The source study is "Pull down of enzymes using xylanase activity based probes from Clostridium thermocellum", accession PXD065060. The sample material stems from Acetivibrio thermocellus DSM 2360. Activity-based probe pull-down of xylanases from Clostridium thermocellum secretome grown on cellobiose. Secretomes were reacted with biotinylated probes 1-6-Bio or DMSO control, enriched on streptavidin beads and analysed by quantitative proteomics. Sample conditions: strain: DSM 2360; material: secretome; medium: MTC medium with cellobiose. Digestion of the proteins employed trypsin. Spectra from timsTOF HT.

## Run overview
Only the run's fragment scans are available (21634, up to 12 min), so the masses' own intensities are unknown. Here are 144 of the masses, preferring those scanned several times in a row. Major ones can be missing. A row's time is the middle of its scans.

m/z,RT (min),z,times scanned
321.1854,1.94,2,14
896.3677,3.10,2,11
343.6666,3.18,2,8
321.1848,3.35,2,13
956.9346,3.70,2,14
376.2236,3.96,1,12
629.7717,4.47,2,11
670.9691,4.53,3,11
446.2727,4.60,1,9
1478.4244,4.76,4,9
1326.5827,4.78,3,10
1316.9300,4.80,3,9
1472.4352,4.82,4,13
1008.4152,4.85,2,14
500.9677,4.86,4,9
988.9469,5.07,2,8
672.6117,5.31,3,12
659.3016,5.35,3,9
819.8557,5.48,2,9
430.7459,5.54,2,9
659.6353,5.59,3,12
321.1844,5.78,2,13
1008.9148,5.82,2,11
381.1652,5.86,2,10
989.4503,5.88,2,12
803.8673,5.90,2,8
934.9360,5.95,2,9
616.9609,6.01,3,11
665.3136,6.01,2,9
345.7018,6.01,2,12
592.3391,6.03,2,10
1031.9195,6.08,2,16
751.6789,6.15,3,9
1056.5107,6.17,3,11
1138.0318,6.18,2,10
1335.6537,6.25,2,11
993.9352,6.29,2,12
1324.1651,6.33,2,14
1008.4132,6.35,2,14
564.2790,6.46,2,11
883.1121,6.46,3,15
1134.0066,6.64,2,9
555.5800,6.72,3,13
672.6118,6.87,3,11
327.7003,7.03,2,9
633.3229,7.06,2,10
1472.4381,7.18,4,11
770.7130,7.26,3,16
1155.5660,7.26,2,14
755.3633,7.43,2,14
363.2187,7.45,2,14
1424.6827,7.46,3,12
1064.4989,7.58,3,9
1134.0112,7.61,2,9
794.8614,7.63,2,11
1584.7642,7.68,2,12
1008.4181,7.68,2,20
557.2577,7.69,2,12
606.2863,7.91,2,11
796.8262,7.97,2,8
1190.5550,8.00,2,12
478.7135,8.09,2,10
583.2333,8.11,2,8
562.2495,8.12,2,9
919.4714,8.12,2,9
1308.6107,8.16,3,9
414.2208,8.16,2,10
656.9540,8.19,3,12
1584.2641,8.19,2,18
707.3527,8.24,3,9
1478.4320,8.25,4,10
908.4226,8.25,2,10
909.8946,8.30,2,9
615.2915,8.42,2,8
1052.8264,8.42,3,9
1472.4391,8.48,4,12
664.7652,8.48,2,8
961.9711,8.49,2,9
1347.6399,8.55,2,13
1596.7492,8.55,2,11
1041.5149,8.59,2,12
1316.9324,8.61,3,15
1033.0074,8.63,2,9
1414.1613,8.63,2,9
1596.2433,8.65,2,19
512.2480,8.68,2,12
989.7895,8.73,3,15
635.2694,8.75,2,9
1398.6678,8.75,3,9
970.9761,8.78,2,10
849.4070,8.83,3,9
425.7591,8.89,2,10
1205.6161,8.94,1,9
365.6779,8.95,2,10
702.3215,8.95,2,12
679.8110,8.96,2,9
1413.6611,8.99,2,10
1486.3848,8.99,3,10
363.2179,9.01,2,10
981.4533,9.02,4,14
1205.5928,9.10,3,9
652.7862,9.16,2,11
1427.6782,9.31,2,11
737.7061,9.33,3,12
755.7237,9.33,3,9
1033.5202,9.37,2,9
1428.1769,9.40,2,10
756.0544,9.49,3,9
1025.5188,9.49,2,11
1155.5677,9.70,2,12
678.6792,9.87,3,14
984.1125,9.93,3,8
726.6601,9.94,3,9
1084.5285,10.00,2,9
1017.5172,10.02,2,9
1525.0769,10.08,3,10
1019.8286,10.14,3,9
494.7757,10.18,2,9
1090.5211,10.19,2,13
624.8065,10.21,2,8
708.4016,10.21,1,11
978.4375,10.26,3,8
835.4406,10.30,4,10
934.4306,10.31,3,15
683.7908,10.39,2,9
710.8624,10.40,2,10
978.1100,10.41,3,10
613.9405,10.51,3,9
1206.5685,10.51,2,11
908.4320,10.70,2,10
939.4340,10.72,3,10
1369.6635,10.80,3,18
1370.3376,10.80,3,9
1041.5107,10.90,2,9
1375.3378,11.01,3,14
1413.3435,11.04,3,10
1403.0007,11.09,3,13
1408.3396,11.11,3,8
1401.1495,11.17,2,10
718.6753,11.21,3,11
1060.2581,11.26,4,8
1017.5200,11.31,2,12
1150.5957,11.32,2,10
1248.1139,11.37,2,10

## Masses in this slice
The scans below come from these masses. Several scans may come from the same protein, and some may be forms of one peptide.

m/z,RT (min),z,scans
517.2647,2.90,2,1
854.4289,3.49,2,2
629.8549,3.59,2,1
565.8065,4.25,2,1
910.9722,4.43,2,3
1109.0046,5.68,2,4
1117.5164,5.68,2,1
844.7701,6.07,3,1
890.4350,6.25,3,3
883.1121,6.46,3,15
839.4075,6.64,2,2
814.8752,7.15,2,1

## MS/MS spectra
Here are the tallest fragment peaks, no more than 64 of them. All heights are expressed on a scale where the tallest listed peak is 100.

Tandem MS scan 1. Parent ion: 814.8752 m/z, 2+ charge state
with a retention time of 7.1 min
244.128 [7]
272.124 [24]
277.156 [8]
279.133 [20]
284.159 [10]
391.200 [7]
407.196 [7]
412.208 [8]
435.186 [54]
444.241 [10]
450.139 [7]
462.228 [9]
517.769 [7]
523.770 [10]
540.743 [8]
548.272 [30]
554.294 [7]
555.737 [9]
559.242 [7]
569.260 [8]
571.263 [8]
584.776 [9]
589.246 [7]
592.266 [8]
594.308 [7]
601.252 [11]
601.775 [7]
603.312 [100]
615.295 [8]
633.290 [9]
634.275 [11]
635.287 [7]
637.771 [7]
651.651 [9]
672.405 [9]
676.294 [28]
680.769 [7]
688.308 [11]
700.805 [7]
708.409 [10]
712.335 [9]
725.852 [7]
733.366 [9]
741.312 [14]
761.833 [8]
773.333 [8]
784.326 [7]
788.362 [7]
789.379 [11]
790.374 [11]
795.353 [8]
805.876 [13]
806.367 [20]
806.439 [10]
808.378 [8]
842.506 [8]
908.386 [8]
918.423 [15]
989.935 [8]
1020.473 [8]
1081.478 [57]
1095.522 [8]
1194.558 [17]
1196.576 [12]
Proposed peptide: DGVYIYEIDENGNK
P(correct): 90%
Competing matches: none close
Source protein: Lipoprotein (Cthe_1828, A3DGH0)
Ions assigned:
1081.478  y9
435.186  b4
548.272  b5
676.294  y6
272.124  b3
806.367  precursor-NH3(2+)
1194.558  y10
918.423  y8
805.876  precursor-H2O(2+)
789.379  y7
569.260  int. YIYE
244.128  a3

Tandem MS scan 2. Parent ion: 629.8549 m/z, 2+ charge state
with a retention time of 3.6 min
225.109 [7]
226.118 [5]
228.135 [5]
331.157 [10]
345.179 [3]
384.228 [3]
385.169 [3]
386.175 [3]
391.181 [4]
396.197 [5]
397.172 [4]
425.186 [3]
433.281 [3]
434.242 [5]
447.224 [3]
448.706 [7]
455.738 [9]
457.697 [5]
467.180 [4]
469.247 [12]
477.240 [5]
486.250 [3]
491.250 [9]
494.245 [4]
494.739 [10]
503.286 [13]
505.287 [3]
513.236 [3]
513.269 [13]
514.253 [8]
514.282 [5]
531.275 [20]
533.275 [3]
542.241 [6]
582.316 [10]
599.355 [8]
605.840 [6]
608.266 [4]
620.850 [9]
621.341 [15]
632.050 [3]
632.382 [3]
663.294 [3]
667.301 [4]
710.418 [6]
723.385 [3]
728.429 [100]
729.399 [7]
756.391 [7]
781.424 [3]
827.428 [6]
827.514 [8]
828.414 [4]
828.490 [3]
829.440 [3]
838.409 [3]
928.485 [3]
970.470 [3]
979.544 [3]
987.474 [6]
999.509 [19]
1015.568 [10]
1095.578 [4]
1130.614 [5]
Proposed peptide: KDSTVPAGATAIK
P(correct): 99%
Competing matches: none close
Source protein: Biotin/lipoyl attachment domain-containing protein (Cthe_0700, A3DDA6)
Ions assigned:
728.429  y8
531.275  b5
999.509  b11
621.341  precursor-NH3(2+)
513.269  b5-H2O
503.286  a5
1015.568  y11
331.157  b3
620.850  precursor-H2O(2+)
455.738  b10-H2O(2+)
491.250  b11-H2O(2+)
514.253  b5-NH3
827.514  y9
756.391  b8
710.418  y8-H2O
827.428  b9
1130.614  y12
226.118  b2-H2O
1095.578  b12-NH3
928.485  b10

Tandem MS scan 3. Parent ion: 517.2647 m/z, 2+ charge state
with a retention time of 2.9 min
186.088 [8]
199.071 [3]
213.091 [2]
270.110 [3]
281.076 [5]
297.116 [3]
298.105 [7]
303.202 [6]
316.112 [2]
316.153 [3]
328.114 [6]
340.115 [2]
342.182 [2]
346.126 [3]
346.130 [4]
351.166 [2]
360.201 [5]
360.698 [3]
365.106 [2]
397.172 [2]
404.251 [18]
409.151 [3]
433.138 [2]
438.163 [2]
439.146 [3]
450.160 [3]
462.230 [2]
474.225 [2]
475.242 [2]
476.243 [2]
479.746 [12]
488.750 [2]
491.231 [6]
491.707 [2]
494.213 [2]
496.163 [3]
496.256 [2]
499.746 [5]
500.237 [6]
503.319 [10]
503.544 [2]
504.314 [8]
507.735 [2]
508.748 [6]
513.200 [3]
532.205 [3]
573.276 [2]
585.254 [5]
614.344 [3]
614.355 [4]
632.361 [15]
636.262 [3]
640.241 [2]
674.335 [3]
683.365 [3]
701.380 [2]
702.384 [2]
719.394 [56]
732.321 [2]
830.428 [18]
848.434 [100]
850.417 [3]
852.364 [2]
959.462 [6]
Proposed peptide: NAESQKQTK
P(correct): 95%
Competing matches: none close
Source protein: Protein HflK (Cthe_0665, A3DD71)
Ions assigned:
848.434  y7
719.394  y6
830.428  y7-H2O
632.361  y5
186.088  b2
504.314  y4
298.105  b3-NH3
508.748  precursor-NH3(2+)
360.201  y6(2+)
614.355  y5-H2O
297.116  b3-H2O
701.380  y6-H2O

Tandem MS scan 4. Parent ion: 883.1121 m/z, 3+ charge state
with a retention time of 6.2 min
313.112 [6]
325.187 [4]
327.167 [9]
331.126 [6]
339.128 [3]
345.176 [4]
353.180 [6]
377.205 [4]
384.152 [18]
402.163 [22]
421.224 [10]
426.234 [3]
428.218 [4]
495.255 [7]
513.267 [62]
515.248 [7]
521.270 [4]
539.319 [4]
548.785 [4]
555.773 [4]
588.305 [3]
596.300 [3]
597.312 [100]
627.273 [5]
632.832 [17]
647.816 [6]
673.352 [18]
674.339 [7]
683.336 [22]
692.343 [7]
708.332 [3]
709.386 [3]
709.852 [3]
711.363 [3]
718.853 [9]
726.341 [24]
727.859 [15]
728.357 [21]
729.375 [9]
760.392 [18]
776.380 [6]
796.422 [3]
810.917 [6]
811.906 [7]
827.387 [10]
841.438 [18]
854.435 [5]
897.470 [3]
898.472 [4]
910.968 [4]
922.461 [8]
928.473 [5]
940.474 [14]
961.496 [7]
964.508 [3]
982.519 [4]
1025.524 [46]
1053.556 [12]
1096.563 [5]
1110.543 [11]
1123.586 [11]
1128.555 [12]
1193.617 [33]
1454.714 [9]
Proposed peptide: DGASAPQVTLSTPSAAPAPSPAPAQETK
P(correct): 99%
Competing matches: none close
Source protein: Biotin/lipoyl attachment domain-containing protein (Cthe_0700, A3DDA6)
Ions assigned:
597.312  y12(2+)
513.267  y10(2+)
1025.524  y10
1193.617  y12
726.341  b8
402.163  b5
673.352  y6
841.438  y8
384.152  b5-H2O
760.392  y16(2+)
632.832  y13(2+)
940.474  b10
1128.555  b12
1123.586  y23(2+)
1110.543  b12-H2O
421.224  y8(2+)
827.387  b9
327.167  int. ASAP
1454.714  b16
922.461  b10-H2O
495.255  int. PSAAPA
961.496  y20(2+)
313.112  b4-H2O
810.917  y17(2+)
353.180  int. PAPS
331.126  b4
627.273  b7
1096.563  y11
854.435  y18(2+)
928.473  y9
539.319  int. PQVTL
325.187  int. PQV
521.270  int. PAPSPA
910.968  y19(2+)
548.785  y11(2+)
377.205  y3
426.234  int. PQVT
708.332  b8-H2O
588.305  y12-H2O(2+)

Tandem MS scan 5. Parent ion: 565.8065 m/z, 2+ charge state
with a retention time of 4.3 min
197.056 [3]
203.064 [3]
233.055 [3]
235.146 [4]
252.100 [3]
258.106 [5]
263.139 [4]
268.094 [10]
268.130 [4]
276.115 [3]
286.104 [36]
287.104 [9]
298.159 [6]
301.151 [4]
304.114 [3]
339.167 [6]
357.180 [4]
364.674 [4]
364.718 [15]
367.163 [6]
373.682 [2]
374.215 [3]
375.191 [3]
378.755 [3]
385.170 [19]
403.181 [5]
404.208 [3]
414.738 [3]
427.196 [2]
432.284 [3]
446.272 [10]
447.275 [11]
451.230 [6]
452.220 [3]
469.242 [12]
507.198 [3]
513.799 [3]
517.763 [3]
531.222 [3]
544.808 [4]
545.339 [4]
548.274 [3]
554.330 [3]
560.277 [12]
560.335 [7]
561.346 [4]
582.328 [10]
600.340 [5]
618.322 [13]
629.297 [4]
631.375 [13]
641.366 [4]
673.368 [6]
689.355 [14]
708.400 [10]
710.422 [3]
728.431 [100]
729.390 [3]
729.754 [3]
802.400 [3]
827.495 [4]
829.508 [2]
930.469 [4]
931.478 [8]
Compared with scan 2, this peptide measures about 128.10 Da lighter. Recurring here: scan 2's y8 and y9. Shifted by that mass: that scan's b3 to 203.064 (b2 here), b5 to 403.181 (b4 here).
Proposed peptide: DSTVPAGATAIK
P(correct): 99%
Competing matches: none close
Source protein: Biotin/lipoyl attachment domain-containing protein (Cthe_0700, A3DDA6)
Ions assigned:
728.431  y8
286.104  b3-H2O
385.170  b4-H2O
364.718  y8(2+)
631.375  y7
469.242  int. PAGATA
560.335  y6
403.181  b4
827.495  y9
301.151  int. AGAT
276.115  a3
203.064  b2
304.114  b3
432.284  y4
710.422  y8-H2O

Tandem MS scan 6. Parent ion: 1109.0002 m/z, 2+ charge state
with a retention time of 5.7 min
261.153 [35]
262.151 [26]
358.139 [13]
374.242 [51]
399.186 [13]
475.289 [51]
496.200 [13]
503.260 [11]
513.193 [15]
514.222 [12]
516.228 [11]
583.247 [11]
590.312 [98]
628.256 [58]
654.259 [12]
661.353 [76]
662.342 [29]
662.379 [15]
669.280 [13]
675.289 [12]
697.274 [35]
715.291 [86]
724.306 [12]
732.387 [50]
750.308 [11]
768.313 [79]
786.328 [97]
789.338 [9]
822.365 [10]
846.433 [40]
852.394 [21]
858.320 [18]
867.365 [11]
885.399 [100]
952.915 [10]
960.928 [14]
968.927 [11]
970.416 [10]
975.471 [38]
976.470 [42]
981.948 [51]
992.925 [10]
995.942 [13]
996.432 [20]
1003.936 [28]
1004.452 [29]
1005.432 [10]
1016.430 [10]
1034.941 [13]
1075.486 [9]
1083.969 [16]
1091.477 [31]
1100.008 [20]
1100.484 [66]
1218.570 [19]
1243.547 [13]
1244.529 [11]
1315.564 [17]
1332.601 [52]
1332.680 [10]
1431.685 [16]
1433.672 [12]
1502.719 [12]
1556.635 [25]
Proposed peptide: [-17.0265]-QVSTDNSAVNNEENAADTLNK
P(correct): 99%
Competing matches: none close
Source protein: Translation initiation factor IF-2 (infB, A3DE44)
Ions assigned:
885.399  b9
590.312  y5
786.328  b8
715.291  b7
768.313  b8-H2O
661.353  y6
1100.484  precursor-NH3(2+)
628.256  b6
1332.601  y12
374.242  y3
475.289  y4
732.387  y7
976.470  y9 iso1
846.433  y8
975.471  y9
697.274  b7-H2O
261.153  y2
1003.936  y19(2+)
1556.635  b15
852.394  y16(2+)
1100.008  precursor-H2O(2+)
1218.570  y11
1315.564  y12-NH3
1431.685  y13
496.200  b5-H2O
399.186  b4
358.139  int. NNE
514.222  b5
1502.719  y14

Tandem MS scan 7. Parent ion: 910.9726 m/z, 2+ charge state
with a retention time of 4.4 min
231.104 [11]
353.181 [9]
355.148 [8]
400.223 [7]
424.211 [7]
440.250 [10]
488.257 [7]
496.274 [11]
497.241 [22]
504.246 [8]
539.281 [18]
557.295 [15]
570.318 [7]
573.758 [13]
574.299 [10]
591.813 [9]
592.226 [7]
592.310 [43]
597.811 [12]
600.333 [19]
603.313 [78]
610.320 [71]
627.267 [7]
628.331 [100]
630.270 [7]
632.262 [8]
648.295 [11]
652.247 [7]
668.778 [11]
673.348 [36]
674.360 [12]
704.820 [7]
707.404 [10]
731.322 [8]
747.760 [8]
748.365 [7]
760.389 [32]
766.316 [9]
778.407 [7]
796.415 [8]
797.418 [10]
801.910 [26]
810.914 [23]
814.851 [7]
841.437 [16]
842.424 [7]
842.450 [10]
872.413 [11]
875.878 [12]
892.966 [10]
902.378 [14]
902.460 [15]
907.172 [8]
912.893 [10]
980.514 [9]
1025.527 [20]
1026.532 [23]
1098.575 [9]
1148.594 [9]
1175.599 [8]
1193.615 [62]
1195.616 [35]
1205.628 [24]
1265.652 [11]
Against scan 4, the neutral mass is about 826.38 Da lighter. The peaks in common include scan 4's y6, y8, y10, y12, y16(2+) and y17(2+). Shifted by that mass: scan 4's b16 to 628.331 (b7 here).
Proposed peptide: LSTPSAAPAPSPAPAQETK
P(correct): 90%
Competing matches: none close
Source protein: Biotin/lipoyl attachment domain-containing protein (Cthe_0700, A3DDA6)
Ions assigned:
628.331  b7
610.320  b7-H2O
1193.615  y12
673.348  y6
760.389  y16(2+)
801.910  y17-H2O(2+)
810.914  y17(2+)
1026.532  y10 iso1
1025.527  y10
600.333  a7
539.281  b6-H2O
841.437  y8
902.460  precursor-NH3(2+)
557.295  b6
353.181  int. PAPS
1148.594  b13
980.514  b11
796.415  b9
1175.599  y12-H2O
778.407  b9-H2O

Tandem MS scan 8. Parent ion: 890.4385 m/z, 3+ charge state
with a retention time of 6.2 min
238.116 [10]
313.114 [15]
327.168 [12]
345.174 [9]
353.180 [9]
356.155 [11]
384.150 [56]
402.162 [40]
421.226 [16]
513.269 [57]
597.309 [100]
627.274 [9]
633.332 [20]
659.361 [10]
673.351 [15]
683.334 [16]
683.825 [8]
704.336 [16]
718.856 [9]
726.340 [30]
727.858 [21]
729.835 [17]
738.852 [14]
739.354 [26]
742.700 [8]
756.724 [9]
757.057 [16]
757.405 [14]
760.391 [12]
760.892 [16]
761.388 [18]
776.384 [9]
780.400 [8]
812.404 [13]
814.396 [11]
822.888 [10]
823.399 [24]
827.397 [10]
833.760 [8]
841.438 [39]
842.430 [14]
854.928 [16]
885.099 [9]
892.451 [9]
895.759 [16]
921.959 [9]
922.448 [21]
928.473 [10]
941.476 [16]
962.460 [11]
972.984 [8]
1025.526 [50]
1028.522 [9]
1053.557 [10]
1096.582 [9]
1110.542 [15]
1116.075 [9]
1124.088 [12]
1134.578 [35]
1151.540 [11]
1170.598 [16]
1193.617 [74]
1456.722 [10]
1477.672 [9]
Proposed peptide: no reliable match

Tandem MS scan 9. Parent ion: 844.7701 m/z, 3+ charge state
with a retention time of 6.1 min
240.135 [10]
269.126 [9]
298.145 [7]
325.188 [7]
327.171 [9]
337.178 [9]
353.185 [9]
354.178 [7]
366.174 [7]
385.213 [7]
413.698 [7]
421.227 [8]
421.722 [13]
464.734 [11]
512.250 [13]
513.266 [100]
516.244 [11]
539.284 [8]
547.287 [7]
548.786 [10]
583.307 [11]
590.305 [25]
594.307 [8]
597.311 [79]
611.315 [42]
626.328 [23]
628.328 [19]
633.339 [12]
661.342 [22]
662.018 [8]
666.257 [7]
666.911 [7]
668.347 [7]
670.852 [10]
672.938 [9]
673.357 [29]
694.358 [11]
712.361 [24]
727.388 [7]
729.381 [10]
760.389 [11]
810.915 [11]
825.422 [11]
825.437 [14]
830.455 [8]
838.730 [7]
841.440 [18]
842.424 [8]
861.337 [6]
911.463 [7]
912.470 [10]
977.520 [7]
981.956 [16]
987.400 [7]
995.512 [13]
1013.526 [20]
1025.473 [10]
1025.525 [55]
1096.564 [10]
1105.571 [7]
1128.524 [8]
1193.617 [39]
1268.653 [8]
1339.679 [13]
Compared with scan 4, the neutral mass is about 115.03 Da lighter. Shared peaks include scan 4's y10, y10(2+), y11, y11(2+), y12, y12(2+), y16(2+) and y17(2+). Moved by the same mass: that scan's b7 to 512.250 (b6 here), b8 to 611.315 (b7 here), b9 to 712.361 (b8 here), b10 to 825.437 (b9 here), b12 to 1013.526 (b11 here).
Proposed peptide: GASAPQVTLSTPSAAPAPSPAPAQETK
P(correct): 99%
Competing matches: none close
Source protein: Biotin/lipoyl attachment domain-containing protein (Cthe_0700, A3DDA6)
Ions assigned:
513.266  y10(2+)
597.311  y12(2+)
1025.525  y10
611.315  b7
1193.617  y12
673.357  y6
712.361  b8
1013.526  b11
841.440  y8
825.437  b9
995.512  b11-H2O
512.250  b6
1339.679  b15
694.358  b8-H2O
464.734  y9(2+)
810.915  y17(2+)
760.389  y16(2+)
240.135  int. AAP
548.786  y11(2+)
1096.564  y11
912.470  b10
269.126  b4-H2O
337.178  y6(2+)
1268.653  b14
421.227  y8(2+)
668.347  y14(2+)
325.188  int. PQV
366.174  b5-H2O

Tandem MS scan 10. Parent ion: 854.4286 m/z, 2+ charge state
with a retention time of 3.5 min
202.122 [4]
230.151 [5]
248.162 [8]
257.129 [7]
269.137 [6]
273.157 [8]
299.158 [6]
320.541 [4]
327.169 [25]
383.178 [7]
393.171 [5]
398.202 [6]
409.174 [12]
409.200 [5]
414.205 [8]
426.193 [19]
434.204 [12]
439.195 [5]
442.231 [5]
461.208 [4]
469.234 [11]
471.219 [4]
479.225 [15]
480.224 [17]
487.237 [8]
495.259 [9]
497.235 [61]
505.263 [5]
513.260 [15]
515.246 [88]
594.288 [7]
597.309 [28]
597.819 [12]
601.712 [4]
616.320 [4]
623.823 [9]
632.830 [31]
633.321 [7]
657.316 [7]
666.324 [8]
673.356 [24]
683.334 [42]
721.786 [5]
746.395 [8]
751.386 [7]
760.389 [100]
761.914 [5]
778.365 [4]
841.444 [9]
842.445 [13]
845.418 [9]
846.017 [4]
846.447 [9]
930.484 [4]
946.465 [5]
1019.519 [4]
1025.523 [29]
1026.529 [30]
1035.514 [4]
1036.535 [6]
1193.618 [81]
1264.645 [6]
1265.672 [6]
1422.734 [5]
Compared with scan 7, the neutral mass is about 113.09 Da lighter. Shared peaks include scan 7's y6, y8, y10, y12 and y16(2+). Moved by the same mass: scan 7's b7 to 515.246 (b6 here), b9 to 683.334 (b8 here), b13 to 1035.514 (b12 here).
Proposed peptide: STPSAAPAPSPAPAQETK
P(correct): 99%
Competing matches: none close
Source protein: Biotin/lipoyl attachment domain-containing protein (Cthe_0700, A3DDA6)
Ions assigned:
760.389  y16(2+)
515.246  b6
1193.618  y12
497.235  b6-H2O
683.334  b8
632.830  y13(2+)
1026.529  y10 iso1
1025.523  y10
597.309  y12(2+)
673.356  y6
426.193  b5-H2O
513.260  y10(2+)
841.444  y8
495.259  int. PSAAPA
623.823  y13-H2O(2+)
845.418  precursor-H2O(2+)
248.162  y2
594.288  b7-H2O
751.386  y16-H2O(2+)
1264.645  y13
505.263  y4
946.465  b11-H2O
230.151  y2-H2O
1422.734  y15
1035.514  b12

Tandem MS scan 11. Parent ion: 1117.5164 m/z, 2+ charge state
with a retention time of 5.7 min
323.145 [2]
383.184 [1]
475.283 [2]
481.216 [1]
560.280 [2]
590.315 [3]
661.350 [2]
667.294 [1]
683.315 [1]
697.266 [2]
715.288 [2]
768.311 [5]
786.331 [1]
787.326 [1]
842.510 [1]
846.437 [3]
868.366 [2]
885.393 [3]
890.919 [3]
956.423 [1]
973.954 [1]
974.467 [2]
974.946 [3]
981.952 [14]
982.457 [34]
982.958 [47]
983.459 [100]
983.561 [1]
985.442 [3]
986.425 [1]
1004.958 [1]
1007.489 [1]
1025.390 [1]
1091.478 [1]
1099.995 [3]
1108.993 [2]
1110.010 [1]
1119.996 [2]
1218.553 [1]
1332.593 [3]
Against scan 6, this peptide measures about 17.03 Da heavier. Shared peaks include scan 6's y4, y5, y6, y8, y11 and y12.
Proposed peptide: QVSTDNSAVNNEENAADTLNK
P(correct): 90%
Competing matches: none close
Source protein: Translation initiation factor IF-2 (infB, A3DE44)
Ions assigned:
590.315  y5
885.393  b9-NH3
846.437  y8
1332.593  y12
475.283  y4
715.288  b7-NH3
661.350  y6
1108.993  precursor-NH3(2+)
786.331  b8-NH3
1218.553  y11

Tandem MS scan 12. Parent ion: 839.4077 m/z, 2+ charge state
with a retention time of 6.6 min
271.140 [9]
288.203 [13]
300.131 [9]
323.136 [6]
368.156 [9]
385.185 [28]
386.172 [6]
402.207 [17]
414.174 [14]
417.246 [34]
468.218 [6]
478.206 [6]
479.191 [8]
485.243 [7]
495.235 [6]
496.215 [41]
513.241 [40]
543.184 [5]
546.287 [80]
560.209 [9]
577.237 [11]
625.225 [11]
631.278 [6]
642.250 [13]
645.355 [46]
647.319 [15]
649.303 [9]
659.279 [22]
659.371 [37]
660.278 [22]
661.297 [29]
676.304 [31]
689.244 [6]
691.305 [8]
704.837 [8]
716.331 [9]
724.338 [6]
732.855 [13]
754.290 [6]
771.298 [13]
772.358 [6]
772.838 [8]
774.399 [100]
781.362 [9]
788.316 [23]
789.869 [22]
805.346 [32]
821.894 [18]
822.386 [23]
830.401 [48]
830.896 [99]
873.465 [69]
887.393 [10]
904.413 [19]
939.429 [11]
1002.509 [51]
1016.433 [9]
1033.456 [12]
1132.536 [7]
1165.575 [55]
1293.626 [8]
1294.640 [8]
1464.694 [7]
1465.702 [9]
Proposed peptide: VNGNQYEVEVEEIR
P(correct): 99%
Competing matches: none close
Source protein: Biotin/lipoyl attachment domain-containing protein (Cthe_0700, A3DDA6)
Ions assigned:
774.399  y6
830.896  precursor-NH3(2+)
546.287  y4
873.465  y7
1165.575  y9
1002.509  y8
830.401  precursor-H2O(2+)
645.355  y5
496.215  b5-NH3
513.241  b5
417.246  y3
805.346  b7
676.304  b6
385.185  b4
788.316  b7-NH3
789.869  y13(2+)
659.279  b6-NH3
904.413  b8
647.319  y10(2+)
414.174  int. NGNQ
288.203  y2
732.855  y12(2+)
1033.456  b9
887.393  b8-NH3
781.362  y13-NH3(2+)
271.140  b3
368.156  b4-NH3
1016.433  b9-NH3
1465.702  y12 iso1
300.131  int. GNQ
1294.640  y10 iso1
1293.626  y10
1464.694  y12
485.243  a5
1132.536  b10
495.235  b5-H2O
724.338  y12-NH3(2+)

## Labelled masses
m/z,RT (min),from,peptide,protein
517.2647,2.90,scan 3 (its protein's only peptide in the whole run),NAESQKQTK,Protein HflK (A3DD71) (rests on one peptide)
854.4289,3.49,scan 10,STPSAAPAPSPAPAQETK,Biotin/lipoyl attachment domain-containing protein (A3DDA6)
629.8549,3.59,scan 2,KDSTVPAGATAIK,Biotin/lipoyl attachment domain-containing protein (A3DDA6)
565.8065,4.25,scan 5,DSTVPAGATAIK,Biotin/lipoyl attachment domain-containing protein (A3DDA6)
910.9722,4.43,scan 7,LSTPSAAPAPSPAPAQETK,Biotin/lipoyl attachment domain-containing protein (A3DDA6)
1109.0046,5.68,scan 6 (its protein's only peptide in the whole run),[-17.0265]-QVSTDNSAVNNEENAADTLNK,infB (rests on one peptide)
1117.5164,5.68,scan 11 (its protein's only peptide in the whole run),QVSTDNSAVNNEENAADTLNK,infB (rests on one peptide)
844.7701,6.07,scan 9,GASAPQVTLSTPSAAPAPSPAPAQETK,Biotin/lipoyl attachment domain-containing protein (A3DDA6)
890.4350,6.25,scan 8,no label,-
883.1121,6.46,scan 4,DGASAPQVTLSTPSAAPAPSPAPAQETK,Biotin/lipoyl attachment domain-containing protein (A3DDA6)
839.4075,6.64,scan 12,VNGNQYEVEVEEIR,Biotin/lipoyl attachment domain-containing protein (A3DDA6)
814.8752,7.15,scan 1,DGVYIYEIDENGNK,Lipoprotein (A3DGH0)

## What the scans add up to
- Scans 2, 4, 5, 7, 9, 10 and 12: 7 peptides of Biotin/lipoyl attachment domain-containing protein (Cthe_0700, A3DDA6). These scans cover residues 8-49 and 55-67 of its 132 residues.